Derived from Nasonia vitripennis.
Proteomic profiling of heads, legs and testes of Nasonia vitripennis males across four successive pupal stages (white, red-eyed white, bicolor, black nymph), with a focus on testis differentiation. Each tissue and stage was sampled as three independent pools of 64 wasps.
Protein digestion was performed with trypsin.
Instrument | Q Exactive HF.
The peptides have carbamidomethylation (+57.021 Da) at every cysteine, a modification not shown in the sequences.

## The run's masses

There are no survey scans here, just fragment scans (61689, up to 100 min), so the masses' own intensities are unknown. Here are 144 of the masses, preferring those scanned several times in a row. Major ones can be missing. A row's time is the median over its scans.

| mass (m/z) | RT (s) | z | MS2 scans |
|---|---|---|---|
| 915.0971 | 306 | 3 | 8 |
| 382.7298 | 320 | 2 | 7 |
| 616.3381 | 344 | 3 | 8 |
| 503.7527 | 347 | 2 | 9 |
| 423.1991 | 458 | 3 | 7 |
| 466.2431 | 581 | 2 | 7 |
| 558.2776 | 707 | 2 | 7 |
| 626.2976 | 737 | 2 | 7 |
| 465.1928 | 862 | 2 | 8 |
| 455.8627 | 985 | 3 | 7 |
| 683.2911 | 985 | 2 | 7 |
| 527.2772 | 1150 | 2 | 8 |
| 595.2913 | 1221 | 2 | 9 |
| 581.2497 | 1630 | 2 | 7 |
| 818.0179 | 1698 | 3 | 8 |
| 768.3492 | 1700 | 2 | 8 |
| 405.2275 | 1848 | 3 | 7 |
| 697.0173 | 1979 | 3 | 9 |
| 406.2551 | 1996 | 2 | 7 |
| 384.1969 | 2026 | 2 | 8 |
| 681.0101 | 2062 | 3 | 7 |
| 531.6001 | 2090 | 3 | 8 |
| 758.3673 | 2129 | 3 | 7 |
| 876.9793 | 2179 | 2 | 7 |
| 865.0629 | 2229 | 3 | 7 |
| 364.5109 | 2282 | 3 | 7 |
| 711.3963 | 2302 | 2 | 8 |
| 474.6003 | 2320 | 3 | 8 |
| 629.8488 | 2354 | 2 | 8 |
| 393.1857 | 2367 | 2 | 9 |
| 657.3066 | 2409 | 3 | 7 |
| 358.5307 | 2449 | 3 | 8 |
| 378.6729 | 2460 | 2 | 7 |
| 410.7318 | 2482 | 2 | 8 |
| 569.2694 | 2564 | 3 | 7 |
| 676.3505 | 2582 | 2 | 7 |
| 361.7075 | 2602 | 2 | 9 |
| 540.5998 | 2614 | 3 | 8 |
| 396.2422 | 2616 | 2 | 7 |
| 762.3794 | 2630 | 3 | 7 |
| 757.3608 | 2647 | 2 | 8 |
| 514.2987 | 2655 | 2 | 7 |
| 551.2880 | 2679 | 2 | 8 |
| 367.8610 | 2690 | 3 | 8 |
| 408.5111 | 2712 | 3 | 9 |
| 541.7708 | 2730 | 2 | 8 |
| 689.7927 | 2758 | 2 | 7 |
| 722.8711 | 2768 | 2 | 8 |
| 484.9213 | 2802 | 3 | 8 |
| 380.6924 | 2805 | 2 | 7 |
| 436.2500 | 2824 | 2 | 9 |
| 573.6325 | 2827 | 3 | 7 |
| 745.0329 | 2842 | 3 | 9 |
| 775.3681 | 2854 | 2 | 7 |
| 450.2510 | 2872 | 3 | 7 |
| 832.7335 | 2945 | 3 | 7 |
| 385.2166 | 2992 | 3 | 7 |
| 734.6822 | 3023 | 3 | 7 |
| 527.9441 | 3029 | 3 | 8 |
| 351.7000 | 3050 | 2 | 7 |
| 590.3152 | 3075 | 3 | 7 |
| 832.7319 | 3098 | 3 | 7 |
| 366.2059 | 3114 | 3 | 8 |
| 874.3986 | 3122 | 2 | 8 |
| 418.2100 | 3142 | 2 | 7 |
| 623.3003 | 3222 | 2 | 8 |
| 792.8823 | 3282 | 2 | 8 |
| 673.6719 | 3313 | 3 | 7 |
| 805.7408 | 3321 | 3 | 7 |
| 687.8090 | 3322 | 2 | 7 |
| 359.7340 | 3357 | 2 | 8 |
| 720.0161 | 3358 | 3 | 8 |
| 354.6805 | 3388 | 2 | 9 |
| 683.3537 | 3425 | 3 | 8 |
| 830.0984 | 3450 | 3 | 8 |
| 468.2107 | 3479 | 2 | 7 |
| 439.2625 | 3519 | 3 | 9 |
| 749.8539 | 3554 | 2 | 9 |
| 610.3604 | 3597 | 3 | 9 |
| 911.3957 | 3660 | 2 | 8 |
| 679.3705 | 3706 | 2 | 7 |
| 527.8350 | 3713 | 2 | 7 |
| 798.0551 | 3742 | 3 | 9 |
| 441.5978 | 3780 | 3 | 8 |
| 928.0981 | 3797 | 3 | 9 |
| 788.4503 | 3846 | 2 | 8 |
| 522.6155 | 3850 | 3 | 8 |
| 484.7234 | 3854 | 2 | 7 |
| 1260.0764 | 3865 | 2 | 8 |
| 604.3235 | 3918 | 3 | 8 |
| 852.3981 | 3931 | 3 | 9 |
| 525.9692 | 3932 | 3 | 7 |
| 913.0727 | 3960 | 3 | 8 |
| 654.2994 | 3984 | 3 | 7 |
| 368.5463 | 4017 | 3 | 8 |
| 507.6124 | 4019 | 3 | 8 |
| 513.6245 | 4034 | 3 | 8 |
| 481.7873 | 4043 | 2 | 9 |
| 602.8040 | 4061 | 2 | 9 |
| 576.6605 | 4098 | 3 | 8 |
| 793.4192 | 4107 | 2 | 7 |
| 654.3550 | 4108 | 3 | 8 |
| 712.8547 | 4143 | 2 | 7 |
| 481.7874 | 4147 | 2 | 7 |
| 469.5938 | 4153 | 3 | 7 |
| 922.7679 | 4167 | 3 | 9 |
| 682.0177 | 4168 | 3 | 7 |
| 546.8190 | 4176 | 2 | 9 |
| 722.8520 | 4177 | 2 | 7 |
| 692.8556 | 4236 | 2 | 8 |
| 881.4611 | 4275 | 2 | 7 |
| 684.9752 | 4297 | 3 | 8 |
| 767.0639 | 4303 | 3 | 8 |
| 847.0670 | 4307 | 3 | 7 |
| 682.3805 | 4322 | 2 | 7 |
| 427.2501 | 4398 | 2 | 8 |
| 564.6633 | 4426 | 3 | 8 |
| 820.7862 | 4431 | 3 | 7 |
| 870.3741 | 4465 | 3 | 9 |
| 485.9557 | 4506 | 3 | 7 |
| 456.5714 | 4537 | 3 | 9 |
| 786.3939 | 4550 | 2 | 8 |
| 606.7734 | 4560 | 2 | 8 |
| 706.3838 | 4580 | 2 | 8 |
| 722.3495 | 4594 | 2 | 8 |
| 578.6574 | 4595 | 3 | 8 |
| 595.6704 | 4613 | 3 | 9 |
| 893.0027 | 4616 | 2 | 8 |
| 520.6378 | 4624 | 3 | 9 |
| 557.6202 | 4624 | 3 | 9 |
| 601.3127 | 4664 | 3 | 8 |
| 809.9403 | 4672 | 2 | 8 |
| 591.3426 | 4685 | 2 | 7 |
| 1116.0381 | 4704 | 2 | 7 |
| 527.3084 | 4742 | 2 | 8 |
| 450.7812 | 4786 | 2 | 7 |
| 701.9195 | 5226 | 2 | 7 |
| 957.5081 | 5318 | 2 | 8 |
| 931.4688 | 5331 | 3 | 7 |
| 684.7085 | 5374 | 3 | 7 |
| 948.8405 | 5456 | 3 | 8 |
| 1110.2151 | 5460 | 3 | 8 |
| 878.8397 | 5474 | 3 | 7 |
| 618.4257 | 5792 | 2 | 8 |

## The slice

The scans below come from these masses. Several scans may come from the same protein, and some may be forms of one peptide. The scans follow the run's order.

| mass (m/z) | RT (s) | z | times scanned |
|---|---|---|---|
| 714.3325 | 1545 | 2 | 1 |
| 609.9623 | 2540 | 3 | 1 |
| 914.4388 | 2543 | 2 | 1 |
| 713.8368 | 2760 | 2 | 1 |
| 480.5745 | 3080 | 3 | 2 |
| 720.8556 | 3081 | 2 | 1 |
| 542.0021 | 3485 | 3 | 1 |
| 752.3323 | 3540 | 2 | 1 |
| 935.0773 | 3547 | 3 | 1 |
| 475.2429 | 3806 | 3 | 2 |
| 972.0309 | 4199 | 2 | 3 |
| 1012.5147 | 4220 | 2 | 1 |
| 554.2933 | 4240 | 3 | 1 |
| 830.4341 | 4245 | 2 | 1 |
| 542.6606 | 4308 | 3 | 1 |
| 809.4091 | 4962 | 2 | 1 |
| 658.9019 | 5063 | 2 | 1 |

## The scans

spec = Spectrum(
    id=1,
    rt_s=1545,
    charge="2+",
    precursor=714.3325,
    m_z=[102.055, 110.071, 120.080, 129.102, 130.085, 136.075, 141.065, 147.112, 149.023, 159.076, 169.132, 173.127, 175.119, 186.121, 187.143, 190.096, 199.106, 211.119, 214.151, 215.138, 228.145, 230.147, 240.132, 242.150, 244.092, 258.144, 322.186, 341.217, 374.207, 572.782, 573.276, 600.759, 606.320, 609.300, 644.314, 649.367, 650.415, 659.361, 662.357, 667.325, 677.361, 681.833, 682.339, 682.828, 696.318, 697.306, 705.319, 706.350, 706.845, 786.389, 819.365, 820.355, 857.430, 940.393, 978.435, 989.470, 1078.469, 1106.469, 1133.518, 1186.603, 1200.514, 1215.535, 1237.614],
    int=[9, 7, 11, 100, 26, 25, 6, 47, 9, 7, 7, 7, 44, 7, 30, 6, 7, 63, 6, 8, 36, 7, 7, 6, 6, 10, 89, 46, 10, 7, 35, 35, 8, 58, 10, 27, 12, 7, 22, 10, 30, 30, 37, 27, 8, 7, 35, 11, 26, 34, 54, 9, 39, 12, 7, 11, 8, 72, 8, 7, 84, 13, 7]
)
Matches: {"ARPYSEDSAEFR": "90%"}
Protein: RNA-binding protein spenito (A0A7M7H748)
Ion assignments:
E immonium 102.055
F immonium 120.080
Y immonium 136.075
int(SA-H2O) 141.065
int(SA) 159.076
y1+ 175.119
b2-NH3+ 211.119
b2+ 228.145
y2+ 322.186
y10++ 600.759
y5+ 609.300
parent-H2O++ 705.319
b7+ 819.365
y8+ 940.393
b10+ 1106.469
y10+ 1200.514

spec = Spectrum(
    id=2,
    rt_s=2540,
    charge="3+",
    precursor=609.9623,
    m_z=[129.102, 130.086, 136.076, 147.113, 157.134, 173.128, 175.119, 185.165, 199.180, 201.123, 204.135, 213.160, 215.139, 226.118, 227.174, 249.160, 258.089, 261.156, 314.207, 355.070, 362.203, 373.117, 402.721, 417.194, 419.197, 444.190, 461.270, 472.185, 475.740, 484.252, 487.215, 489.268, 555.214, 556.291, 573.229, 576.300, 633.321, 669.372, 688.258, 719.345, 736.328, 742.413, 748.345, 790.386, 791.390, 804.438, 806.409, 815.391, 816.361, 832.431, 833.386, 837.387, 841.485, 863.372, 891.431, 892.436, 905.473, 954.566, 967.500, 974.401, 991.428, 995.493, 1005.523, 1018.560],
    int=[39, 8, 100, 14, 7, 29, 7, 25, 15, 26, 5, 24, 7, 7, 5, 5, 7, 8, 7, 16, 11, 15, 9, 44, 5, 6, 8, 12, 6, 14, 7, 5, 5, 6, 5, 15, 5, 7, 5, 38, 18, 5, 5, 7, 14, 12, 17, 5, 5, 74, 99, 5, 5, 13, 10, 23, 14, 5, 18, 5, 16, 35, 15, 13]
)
Matches: {"YGNRVELYPCDVTNK": "99%"}
Protein: Uncharacterized protein (A0A7M7PW38)
Ion assignments:
y1-H2O+ 129.102
y1-NH3+ 130.086
Y immonium 136.076
y1+ 147.113
int(VT-CO) 173.128
int(VT) 201.123
int(PC) 258.089
y2+ 261.156
y3+ 362.203
int(PCD) 373.117
y7++ 417.194
y4+ 461.270
int(PCDV) 472.185
int(PCDVT) 573.229
y5+ 576.300
b6+ 719.345
y6+ 736.328
a7+ 804.438
y7-NH3+ 816.361
b7+ 832.431
y7+ 833.386
a8+ 967.500
b8+ 995.493

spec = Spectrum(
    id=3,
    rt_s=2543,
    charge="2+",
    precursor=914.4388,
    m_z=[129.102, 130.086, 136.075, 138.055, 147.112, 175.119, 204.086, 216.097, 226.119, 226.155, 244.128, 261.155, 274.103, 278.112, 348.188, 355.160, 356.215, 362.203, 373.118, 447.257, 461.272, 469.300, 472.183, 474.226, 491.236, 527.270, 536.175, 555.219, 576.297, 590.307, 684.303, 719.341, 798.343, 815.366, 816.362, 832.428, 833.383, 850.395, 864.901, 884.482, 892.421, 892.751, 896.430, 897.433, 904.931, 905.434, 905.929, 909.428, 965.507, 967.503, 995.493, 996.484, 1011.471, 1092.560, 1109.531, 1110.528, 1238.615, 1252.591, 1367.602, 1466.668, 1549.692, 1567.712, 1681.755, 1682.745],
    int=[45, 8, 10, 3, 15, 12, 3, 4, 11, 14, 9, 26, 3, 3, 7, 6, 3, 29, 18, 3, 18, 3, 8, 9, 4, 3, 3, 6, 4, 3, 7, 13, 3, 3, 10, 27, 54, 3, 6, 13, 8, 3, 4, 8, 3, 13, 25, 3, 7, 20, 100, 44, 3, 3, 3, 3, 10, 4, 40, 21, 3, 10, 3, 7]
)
Same neutral mass as scan 2, at another charge and at about the same time. Shared peaks include that scan's b7+, b8+, y1+, y2+, y3+, y4+, y5+ and y7+.
Matches: {"YGNRVELYPCDVTNK": "99%"}
Protein: Uncharacterized protein (A0A7M7PW38)
Ion assignments:
y1-H2O+ 129.102
y1-NH3+ 130.086
Y immonium 136.075
y1+ 147.112
int(TN) 216.097
y2-NH3+ 244.128
y2+ 261.155
y3+ 362.203
int(PCD) 373.118
y4+ 461.272
int(PCDV) 472.183
b4+ 491.236
y5+ 576.297
b5+ 590.307
b11++ 684.303
b6+ 719.341
y7-H2O+ 815.366
y7-NH3+ 816.362
b7+ 832.428
y7+ 833.383
parent-H2O++ 905.434
parent-NH3++ 905.929
a8+ 967.503
b8+ 995.493
y9+ 1109.531
y9+ M+1 1110.528
b11+ 1367.602
b12+ 1466.668
b13-H2O+ 1549.692
b13+ 1567.712
b14+ 1681.755

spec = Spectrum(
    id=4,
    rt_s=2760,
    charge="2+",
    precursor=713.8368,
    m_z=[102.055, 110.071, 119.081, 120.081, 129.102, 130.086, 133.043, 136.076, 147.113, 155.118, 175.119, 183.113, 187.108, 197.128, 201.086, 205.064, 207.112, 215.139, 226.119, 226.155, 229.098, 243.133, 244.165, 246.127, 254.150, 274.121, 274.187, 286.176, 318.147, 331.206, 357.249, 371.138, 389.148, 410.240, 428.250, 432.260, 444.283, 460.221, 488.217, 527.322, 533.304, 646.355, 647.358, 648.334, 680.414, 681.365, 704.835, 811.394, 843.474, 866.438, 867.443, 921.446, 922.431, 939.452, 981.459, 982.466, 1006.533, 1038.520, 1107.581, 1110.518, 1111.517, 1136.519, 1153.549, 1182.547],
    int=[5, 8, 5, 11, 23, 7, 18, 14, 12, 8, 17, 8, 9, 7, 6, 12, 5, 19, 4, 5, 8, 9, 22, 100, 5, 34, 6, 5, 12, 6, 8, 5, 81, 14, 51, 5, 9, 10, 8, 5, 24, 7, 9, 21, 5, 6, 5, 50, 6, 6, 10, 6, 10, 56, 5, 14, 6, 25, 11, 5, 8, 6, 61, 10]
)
Matches: {"CLDVQYDTTGVR": "99%"}
Protein: Uncharacterized protein (A0A7M7PW38)
Ion assignments:
a1+ 133.043
Y immonium 136.076
y1+ 175.119
a2+ 246.127
b2+ 274.121
y2+ 274.187
y3+ 331.206
b3-H2O+ 371.138
b3+ 389.148
y4+ 432.260
a4+ 460.221
b4+ 488.217
y5+ 533.304
y6+ 648.334
parent-H2O++ 704.835
y7+ 811.394
y8-H2O+ 921.446
y8-NH3+ 922.431
y8+ 939.452
y9+ 1038.520
y10-NH3+ 1136.519
y10+ 1153.549

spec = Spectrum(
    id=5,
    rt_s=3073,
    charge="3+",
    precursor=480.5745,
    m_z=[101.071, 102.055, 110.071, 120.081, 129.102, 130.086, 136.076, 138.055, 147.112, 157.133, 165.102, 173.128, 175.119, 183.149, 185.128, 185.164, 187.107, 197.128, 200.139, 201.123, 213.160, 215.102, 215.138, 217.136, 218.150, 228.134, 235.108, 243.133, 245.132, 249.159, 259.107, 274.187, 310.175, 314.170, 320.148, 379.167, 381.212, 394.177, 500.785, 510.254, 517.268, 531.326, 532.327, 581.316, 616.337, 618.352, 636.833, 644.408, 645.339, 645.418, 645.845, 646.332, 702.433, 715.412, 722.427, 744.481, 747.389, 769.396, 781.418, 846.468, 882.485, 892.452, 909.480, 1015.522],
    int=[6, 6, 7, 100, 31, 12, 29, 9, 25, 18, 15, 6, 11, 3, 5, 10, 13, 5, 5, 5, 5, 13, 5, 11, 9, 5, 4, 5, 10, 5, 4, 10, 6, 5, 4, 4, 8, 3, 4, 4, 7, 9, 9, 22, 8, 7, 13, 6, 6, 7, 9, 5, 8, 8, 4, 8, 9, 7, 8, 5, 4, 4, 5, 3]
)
Matches: {"AM[Oxidation]DFIVDDIEKK": "90%"}
Protein: Uncharacterized protein (A0A7M7PW38)
Ion assignments:
E immonium 102.055
F immonium 120.081
y1-H2O+ 129.102
y1-NH3+ 130.086
y1+ 147.112
y6+ 747.389
y7+ 846.468

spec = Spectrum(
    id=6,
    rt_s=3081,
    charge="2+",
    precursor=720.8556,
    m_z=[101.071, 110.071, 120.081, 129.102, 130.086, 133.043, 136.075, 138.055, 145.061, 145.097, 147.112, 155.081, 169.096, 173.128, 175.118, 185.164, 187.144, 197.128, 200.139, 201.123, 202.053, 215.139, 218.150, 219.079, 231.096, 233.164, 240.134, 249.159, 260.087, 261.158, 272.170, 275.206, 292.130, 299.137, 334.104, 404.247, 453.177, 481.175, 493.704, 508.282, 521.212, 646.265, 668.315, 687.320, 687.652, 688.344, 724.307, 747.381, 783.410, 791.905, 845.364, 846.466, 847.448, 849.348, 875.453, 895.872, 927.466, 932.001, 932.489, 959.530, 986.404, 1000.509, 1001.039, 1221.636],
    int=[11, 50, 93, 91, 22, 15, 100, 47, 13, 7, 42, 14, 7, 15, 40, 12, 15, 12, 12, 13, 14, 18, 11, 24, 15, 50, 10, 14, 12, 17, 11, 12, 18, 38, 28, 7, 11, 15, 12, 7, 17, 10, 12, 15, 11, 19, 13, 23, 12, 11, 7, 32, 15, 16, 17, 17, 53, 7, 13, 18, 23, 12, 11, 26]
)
Matches: {"AM[Oxidation]DFIVDDIEKK at M+1": "99%"}
Protein: Uncharacterized protein (A0A7M7PW38)
Ion assignments:
F immonium 120.081
y1-H2O+ 129.102
y1-NH3+ 130.086
y1+ 147.112
b2-CH4SO+ 155.081
b2+ 219.079
y2+ 275.206
b3+ 334.104
y3+ 404.247
a4+ 453.177
b4+ 481.175
y6+ 747.381
y7+ 846.466
y8+ 959.530
y10+ 1221.636

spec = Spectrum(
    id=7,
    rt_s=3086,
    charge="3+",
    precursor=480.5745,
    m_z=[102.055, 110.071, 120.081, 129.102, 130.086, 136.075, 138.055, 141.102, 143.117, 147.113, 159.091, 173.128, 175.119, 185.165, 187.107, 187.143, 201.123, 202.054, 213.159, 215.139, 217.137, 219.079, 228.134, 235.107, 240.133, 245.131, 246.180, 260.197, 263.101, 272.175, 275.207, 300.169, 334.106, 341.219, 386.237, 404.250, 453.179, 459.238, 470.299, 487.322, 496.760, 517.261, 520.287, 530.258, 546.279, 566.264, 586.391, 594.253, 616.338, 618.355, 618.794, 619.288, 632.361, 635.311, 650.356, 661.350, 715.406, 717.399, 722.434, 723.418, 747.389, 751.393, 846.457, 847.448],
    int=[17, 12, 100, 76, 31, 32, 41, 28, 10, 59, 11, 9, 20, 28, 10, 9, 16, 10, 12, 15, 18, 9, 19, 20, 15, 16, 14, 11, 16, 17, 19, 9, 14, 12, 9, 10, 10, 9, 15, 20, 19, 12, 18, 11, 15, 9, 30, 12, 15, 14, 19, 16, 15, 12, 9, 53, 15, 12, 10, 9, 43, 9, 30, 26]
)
Same precursor as scan 5 and at about the same time. Shared peaks include that scan's y1+, y6+ and y7+.
Matches: {"AM[Oxidation]DFIVDDIEKK": "99%"}
Protein: Uncharacterized protein (A0A7M7PW38)
Ion assignments:
E immonium 102.055
F immonium 120.081
y1-H2O+ 129.102
y1-NH3+ 130.086
y1+ 147.113
b2+ 219.079
y2+ 275.207
b3+ 334.106
y3-H2O+ 386.237
y3+ 404.250
parent-CH4SO+++ 459.238
b5-CH4SO+ 530.258
a5+ 566.264
b5+ 594.253
y5+ 632.361
y6+ 747.389
y7+ 846.457

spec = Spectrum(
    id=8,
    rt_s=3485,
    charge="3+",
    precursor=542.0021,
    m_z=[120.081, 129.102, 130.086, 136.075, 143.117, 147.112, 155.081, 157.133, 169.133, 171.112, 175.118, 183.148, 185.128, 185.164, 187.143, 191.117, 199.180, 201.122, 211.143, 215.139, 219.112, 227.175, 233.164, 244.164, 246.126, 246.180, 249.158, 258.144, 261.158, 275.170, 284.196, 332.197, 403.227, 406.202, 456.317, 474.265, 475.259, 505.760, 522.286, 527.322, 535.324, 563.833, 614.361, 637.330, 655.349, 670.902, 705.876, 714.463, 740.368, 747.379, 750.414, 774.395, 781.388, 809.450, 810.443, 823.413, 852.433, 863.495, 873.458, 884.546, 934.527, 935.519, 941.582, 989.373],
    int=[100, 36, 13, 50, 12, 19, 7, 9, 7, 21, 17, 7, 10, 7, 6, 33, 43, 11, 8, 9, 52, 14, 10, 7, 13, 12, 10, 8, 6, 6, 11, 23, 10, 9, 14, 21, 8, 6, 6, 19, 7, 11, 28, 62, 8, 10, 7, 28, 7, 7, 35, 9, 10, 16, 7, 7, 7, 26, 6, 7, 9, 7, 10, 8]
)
Matches: {"VAIITGGAGGIGAAIVKR": "90%"}
Protein: Uncharacterized protein (A0A7M7PW38)
Ion assignments:
a2+ 143.117
b2+ 171.112
y1+ 175.118
b3+ 284.196
y12++ 535.324
y13++ 563.833
y14++ 614.361
y15++ 670.902
y7+ 714.463
y10+ 941.582
Likely also present: FALIYAGAQK/2 at m/z 541.31, with y1+ 147.112, b2+ 219.112, y2+ 275.170, b3+ 332.197, y4+ 403.227, y5+ 474.265, y6+ 637.330, y7+ 750.414, y8+ 863.495, y9+ 934.527

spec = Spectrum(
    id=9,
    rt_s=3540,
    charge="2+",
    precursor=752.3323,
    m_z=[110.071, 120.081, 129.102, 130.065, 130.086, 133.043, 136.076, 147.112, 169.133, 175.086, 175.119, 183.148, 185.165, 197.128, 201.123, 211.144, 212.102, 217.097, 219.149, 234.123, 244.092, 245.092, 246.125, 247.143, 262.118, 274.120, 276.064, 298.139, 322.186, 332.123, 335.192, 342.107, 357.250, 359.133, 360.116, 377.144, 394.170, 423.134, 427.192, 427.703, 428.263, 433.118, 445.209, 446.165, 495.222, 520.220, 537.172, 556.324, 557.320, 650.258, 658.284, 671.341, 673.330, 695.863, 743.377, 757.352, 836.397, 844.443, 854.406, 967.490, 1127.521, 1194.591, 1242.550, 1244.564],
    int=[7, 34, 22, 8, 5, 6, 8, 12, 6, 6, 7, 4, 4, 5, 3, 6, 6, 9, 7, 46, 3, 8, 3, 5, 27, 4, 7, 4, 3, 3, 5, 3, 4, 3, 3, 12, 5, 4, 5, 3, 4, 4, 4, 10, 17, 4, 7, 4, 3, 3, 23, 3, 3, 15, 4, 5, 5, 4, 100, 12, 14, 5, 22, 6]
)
Matches: {"NFDCLPVYCSTK": "99%"}
Protein: Uncharacterized protein (A0A7M7PW38)
Ion assignments:
F immonium 120.081
y1-H2O+ 129.102
y1-NH3+ 130.086
C(cam) immonium 133.043
Y immonium 136.076
y1+ 147.112
int(PV-CO) 169.133
int(LP-CO) 183.148
int(PV) 197.128
int(LP) 211.144
a2+ 234.123
b2-NH3+ 245.092
int(CL-CO) 246.125
b2+ 262.118
int(CL) 274.120
int(DC) 276.064
y3+ 335.192
b3-H2O+ 359.133
b3-NH3+ 360.116
b3+ 377.144
int(FDC) 423.134
y7++ 427.703
y4+ 495.222
int(PVYC) 520.220
b4+ 537.172
b5+ 650.258
y5+ 658.284
y6+ 757.352
y7-H2O+ 836.397
y7+ 854.406
y8+ 967.490
y9+ 1127.521
y10+ 1242.550

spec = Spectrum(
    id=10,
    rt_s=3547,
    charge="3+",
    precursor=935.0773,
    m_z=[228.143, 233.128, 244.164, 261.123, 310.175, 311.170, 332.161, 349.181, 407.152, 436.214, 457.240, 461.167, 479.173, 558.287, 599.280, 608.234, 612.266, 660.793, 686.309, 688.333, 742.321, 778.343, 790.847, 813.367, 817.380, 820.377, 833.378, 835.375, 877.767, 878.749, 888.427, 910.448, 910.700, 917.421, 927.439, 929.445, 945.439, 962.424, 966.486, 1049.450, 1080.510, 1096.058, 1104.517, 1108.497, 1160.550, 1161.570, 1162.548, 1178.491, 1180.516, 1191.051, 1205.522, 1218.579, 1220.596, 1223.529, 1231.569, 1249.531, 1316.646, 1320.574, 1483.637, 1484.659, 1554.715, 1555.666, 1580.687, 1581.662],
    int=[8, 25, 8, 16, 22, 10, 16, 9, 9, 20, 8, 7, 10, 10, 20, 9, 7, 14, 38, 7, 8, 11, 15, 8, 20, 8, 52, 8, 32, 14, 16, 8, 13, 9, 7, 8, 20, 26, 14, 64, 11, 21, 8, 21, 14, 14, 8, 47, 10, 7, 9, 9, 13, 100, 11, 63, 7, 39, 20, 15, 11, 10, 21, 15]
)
Matches: {"ARPAEYEAGYDPYAAESEFSYSSSR": "99%"}
Protein: RNA-binding protein spenito (A0A7M7H748)
Ion assignments:
b2+ 228.143
int(PY-CO) 233.128
int(PY) 261.123
y3-NH3+ 332.161
y3+ 349.181
int(AGYD) 407.152
y4+ 436.214
y5+ 599.280
b11++ 612.266
b12++ 660.793
y6+ 686.309
b6+ 688.333
b13++ 742.321
y14++ 790.847
b15++ 813.367
b7+ 817.380
y7+ 833.378
b8+ 888.427
b9-H2O+ 927.439
b9+ 945.439
y8+ 962.424
y9+ 1049.450
a10+ 1080.510
b10+ 1108.497
y10+ 1178.491
b11-H2O+ 1205.522
b11+ 1223.529
y11+ 1249.531
b12+ 1320.574
b13+ 1483.637
b14+ 1554.715
y14+ 1580.687

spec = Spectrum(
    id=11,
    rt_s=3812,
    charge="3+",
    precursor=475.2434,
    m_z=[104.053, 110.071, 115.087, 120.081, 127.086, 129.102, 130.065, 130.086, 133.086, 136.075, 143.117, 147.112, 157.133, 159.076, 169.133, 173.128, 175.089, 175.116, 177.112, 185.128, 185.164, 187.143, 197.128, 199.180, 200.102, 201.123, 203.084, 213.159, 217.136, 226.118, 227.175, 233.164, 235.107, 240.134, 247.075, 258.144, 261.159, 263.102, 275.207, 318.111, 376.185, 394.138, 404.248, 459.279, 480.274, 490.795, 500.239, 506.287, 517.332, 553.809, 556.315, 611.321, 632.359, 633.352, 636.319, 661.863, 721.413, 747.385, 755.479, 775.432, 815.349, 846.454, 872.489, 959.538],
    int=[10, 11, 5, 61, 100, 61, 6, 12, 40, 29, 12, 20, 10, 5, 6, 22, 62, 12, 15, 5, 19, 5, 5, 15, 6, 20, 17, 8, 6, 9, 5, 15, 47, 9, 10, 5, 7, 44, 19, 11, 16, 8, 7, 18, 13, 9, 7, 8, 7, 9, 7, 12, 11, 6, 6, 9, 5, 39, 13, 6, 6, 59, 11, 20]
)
Against scan 5, this peptide measures about 15.99 Da lighter. Shared peaks include that scan's y1+, y6+ and y7+.
Matches: {"AMDFIVDDIEKK": "99%"}
Protein: Uncharacterized protein (A0A7M7PW38)
Ion assignments:
M immonium 104.053
F immonium 120.081
y1-H2O+ 129.102
y1-NH3+ 130.086
y1+ 147.112
a2+ 175.089
b2+ 203.084
y2+ 275.207
b3+ 318.111
int(DFI) 376.185
y3+ 404.248
y8++ 480.274
y4+ 517.332
y9++ 553.809
y10++ 611.321
y5+ 632.359
y6+ 747.385
y7+ 846.454
y8+ 959.538

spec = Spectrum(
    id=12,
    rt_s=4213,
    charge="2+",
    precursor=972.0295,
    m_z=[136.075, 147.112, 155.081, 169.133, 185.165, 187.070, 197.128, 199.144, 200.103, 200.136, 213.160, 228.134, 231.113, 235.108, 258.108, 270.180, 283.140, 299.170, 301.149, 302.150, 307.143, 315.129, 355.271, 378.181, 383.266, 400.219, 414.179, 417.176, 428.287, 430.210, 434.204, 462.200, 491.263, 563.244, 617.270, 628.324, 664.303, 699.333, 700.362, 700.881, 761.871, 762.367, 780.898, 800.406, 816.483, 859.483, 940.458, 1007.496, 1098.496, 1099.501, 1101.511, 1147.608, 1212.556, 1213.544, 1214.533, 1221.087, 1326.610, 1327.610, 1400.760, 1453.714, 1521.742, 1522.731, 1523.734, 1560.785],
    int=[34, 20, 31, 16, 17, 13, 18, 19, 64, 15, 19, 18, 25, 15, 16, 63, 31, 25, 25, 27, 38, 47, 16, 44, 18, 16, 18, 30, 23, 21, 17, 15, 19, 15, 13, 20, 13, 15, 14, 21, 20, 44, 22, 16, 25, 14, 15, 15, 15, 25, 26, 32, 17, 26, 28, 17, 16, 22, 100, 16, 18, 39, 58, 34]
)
Matches: {"VVAICPGVTETPLVSSVSK": "90%"}
Protein: Uncharacterized protein (A0A7M7PW38)
Ion assignments:
y1+ 147.112
b2+ 199.144
b3+ 270.180
a4+ 355.271
b4+ 383.266
int(CPGV) 414.179
y14++ 700.881
y15++ 780.898
y8+ 816.483
y11+ 1147.608
y14+ 1400.760
y15+ 1560.785

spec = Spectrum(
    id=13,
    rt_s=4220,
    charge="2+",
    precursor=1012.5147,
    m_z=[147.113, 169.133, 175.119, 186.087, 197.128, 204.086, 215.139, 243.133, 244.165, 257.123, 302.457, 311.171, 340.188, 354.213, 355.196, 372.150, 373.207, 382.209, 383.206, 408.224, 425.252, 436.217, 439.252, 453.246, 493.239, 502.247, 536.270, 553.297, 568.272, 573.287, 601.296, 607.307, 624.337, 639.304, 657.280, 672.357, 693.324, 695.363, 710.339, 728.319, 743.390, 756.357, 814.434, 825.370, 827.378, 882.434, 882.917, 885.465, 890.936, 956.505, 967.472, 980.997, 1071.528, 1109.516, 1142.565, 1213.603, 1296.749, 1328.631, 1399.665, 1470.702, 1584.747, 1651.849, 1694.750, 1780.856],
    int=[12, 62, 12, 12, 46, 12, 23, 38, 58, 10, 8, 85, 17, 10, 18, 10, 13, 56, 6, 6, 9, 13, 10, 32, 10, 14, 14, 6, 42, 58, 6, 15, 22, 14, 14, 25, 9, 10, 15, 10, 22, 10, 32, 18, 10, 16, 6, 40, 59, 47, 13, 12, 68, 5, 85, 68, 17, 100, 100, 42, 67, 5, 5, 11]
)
Matches: unknown

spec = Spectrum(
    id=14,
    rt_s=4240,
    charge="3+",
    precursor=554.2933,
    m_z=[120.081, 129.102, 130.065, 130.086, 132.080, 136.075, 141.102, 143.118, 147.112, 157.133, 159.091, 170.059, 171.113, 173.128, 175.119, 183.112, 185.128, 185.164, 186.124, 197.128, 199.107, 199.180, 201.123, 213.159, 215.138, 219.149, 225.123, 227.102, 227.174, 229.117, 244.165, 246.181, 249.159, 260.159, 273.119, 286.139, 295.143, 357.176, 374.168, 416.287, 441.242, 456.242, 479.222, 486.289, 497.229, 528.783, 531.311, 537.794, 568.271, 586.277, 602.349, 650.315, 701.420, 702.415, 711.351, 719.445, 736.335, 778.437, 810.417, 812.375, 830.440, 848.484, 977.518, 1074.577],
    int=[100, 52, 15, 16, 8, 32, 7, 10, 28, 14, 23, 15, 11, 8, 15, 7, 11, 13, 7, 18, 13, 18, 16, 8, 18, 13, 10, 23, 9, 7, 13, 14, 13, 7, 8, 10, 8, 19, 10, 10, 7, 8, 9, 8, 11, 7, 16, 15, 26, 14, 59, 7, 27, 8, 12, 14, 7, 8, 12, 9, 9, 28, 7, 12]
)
Matches: {"ELGSQAPEFVADAVVK at M+1": "99%"}
Protein: Uncharacterized protein (A0A7M7PW38)
Ion assignments:
F immonium 120.081
y1-H2O+ 129.102
y1-NH3+ 130.086
int(LG-CO) 143.118
y1+ 147.112
int(LG) 171.113
y3++ 173.128
int(PE-CO) 199.107
a2+ 215.138
b2-H2O+ 225.123
int(PE) 227.102
y2+ 246.181
int(GSQ) 273.119
int(VAD) 286.139
int(VADA) 357.176
int(PEF) 374.168
y4+ 416.287
b5-H2O+ 497.229
y10-H2O++ 528.783
y5+ 531.311
y10++ 537.794
b6-H2O+ 568.271
b6+ 586.277
y6+ 602.349
y7+ 701.420
b8+ 812.375
y8+ 848.484
y9+ 977.518
y10+ 1074.577

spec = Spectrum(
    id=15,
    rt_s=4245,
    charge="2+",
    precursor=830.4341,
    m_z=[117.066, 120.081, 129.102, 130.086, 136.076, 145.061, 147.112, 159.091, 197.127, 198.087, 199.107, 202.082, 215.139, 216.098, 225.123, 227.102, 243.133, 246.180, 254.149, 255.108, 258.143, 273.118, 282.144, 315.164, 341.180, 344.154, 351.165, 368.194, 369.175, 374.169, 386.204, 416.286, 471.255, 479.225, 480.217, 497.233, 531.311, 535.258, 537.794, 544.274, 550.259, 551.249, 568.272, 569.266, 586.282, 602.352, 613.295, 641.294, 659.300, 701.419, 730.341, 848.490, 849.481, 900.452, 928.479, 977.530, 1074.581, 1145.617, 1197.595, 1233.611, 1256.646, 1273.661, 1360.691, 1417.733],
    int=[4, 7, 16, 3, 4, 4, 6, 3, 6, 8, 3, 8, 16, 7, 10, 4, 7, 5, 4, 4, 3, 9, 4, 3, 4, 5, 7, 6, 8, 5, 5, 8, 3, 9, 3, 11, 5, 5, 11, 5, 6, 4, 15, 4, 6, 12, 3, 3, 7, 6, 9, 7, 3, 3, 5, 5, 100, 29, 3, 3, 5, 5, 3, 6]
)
Matches: {"ELGSQAPEFVADAVVK": "99%"}
Protein: Uncharacterized protein (A0A7M7PW38)
Ion assignments:
int(GS-CO) 117.066
F immonium 120.081
y1-H2O+ 129.102
y1-NH3+ 130.086
int(GS) 145.061
y1+ 147.112
int(SQ-H2O) 198.087
int(PE-CO) 199.107
a2+ 215.139
int(SQ) 216.098
b2-H2O+ 225.123
int(PE) 227.102
b2+ 243.133
y2+ 246.180
int(GSQ-H2O) 255.108
int(LGS) 258.143
int(GSQ) 273.118
b3-H2O+ 282.144
int(GSQA) 344.154
b4-H2O+ 369.175
int(PEF) 374.169
int(LGSQ) 386.204
y4+ 416.286
b5-H2O+ 497.233
y5+ 531.311
y10++ 537.794
int(PEFVA) 544.274
b6-H2O+ 568.272
b6+ 586.282
y6+ 602.352
int(PEFVAD) 659.300
y7+ 701.419
y8+ 848.490
y9+ 977.530
y10+ 1074.581
y11+ 1145.617
y12-NH3+ 1256.646
y12+ 1273.661
y13+ 1360.691
y14+ 1417.733

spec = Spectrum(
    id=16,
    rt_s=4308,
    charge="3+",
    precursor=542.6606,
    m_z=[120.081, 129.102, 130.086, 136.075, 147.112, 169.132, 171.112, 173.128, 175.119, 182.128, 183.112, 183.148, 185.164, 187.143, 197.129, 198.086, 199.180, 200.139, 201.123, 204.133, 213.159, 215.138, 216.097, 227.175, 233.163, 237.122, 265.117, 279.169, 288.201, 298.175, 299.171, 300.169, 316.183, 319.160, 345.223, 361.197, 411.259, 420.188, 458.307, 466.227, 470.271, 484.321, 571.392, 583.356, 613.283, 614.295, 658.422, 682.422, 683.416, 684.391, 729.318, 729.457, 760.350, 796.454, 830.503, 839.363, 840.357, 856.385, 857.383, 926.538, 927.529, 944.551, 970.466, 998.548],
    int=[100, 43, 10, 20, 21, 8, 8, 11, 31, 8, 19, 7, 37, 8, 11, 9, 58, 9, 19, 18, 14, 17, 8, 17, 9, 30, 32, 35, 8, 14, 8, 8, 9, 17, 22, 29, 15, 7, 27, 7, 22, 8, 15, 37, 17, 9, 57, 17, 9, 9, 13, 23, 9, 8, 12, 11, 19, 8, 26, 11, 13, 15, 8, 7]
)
Matches: {"GGKGGIIVNTASILGLR": "99%"}
Protein: Uncharacterized protein (A0A7M7PW38)
Ion assignments:
y1+ 175.119
y2+ 288.201
b4+ 300.169
y3+ 345.223
y4+ 458.307
b6+ 470.271
y5+ 571.392
b7+ 583.356
y6+ 658.422
b8+ 682.422
y14-H2O++ 683.416
y7+ 729.457
y8+ 830.503
y9-H2O+ 926.538
y9-NH3+ 927.529
y9+ 944.551

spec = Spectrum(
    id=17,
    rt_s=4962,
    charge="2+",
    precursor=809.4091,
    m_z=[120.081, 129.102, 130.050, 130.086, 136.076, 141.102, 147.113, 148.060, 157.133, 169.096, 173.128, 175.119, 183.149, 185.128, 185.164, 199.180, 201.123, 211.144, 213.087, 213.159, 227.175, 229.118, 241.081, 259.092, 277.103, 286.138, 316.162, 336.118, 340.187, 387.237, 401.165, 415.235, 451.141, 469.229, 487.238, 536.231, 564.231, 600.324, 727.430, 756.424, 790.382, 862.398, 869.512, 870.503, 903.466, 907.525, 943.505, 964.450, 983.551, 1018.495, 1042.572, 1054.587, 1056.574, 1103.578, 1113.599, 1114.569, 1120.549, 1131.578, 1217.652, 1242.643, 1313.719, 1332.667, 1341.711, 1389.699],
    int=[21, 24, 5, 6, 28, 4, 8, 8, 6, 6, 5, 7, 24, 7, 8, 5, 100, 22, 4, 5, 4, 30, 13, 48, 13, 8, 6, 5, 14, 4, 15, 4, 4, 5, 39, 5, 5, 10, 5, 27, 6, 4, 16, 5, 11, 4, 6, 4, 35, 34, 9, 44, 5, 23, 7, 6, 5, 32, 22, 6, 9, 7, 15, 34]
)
Matches: {"DIGDYANLRIPIEE": "99%"}
Protein: Uncharacterized protein (A0A7M7PW38)
Ion assignments:
y1-H2O+ 130.050
Y immonium 136.076
y1+ 148.060
int(IP-CO) 183.149
a2+ 201.123
int(IP) 211.144
b2+ 229.118
y2-H2O+ 259.092
y2+ 277.103
b3+ 286.138
int(GDY) 336.118
int(PIE) 340.187
b4+ 401.165
y4-H2O+ 469.229
y4+ 487.238
a5+ 536.231
b5+ 564.231
y5+ 600.324
y6+ 756.424
b8+ 862.398
y7+ 869.512
y8+ 983.551
b9+ 1018.495
y9+ 1054.587
a10+ 1103.578
b10+ 1131.578
y10+ 1217.652
a12+ 1313.719
y11+ 1332.667
b12+ 1341.711
y12+ 1389.699

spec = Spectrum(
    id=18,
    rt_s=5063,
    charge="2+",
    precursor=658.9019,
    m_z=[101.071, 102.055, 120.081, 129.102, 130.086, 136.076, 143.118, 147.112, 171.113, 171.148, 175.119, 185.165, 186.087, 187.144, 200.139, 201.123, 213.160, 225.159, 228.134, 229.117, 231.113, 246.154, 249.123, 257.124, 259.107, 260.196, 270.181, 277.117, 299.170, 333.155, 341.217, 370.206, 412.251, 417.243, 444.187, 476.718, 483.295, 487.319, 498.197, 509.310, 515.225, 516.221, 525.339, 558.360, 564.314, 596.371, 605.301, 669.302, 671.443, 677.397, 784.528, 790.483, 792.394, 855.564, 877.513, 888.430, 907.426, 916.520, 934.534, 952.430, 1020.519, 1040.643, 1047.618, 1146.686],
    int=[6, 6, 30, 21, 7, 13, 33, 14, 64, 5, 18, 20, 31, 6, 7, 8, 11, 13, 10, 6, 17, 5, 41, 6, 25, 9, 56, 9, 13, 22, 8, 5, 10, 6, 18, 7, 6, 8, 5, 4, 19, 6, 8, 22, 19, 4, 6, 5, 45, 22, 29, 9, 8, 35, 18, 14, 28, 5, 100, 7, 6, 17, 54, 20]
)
Matches: {"AVVLGSLLFIER": "99%"}
Protein: Uncharacterized protein (A0A7M7PW38)
Ion assignments:
E immonium 102.055
F immonium 120.081
a2+ 143.118
b2+ 171.113
y1+ 175.119
int(VL-CO) 185.165
int(SL) 201.123
int(VL) 213.160
b3+ 270.181
y3+ 417.243
b6-H2O+ 509.310
y4+ 564.314
y5+ 677.397
y6+ 790.483
y7+ 877.513
y8-H2O+ 916.520
y8+ 934.534
y9+ 1047.618
y10+ 1146.686

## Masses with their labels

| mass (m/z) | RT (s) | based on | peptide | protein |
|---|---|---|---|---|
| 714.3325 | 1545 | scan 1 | ARPYSEDSAEFR | RNA-binding protein spenito (A0A7M7H748) |
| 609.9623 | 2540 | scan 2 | YGNRVELYPCDVTNK | Uncharacterized protein (A0A7M7PW38) |
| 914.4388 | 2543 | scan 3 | YGNRVELYPCDVTNK | Uncharacterized protein (A0A7M7PW38) |
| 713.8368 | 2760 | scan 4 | CLDVQYDTTGVR | Uncharacterized protein (A0A7M7PW38) |
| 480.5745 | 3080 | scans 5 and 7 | AM[Oxidation]DFIVDDIEKK | Uncharacterized protein (A0A7M7PW38) |
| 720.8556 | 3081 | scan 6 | AM[Oxidation]DFIVDDIEKK at M+1 | Uncharacterized protein (A0A7M7PW38) |
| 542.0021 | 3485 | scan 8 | VAIITGGAGGIGAAIVKR | Uncharacterized protein (A0A7M7PW38) |
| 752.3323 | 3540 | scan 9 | NFDCLPVYCSTK | Uncharacterized protein (A0A7M7PW38) |
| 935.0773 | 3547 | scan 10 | ARPAEYEAGYDPYAAESEFSYSSSR | RNA-binding protein spenito (A0A7M7H748) |
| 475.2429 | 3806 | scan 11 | AMDFIVDDIEKK | Uncharacterized protein (A0A7M7PW38) |
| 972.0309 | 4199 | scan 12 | VVAICPGVTETPLVSSVSK | Uncharacterized protein (A0A7M7PW38) |
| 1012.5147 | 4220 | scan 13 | unlabelled | - |
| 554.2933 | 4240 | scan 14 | ELGSQAPEFVADAVVK at M+1 | Uncharacterized protein (A0A7M7PW38) |
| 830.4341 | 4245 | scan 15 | ELGSQAPEFVADAVVK | Uncharacterized protein (A0A7M7PW38) |
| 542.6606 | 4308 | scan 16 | GGKGGIIVNTASILGLR | Uncharacterized protein (A0A7M7PW38) |
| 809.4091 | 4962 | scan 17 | DIGDYANLRIPIEE | Uncharacterized protein (A0A7M7PW38) |
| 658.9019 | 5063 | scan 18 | AVVLGSLLFIER | Uncharacterized protein (A0A7M7PW38) |

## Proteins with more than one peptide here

- Scans 1 and 10: 2 peptides of RNA-binding protein spenito (A0A7M7H748). These scans cover residues 466-502 of its 770 residues.
- Scans 2, 3, 4, 5, 6, 7, 8, 9, 11, 12, 14, 15, 16, 17 and 18: 10 peptides of Uncharacterized protein (A0A7M7PW38). These scans cover residues 7-24, 54-68, 110-121, 127-155, 164-206, 209-224 and 248-261 of its 261 residues.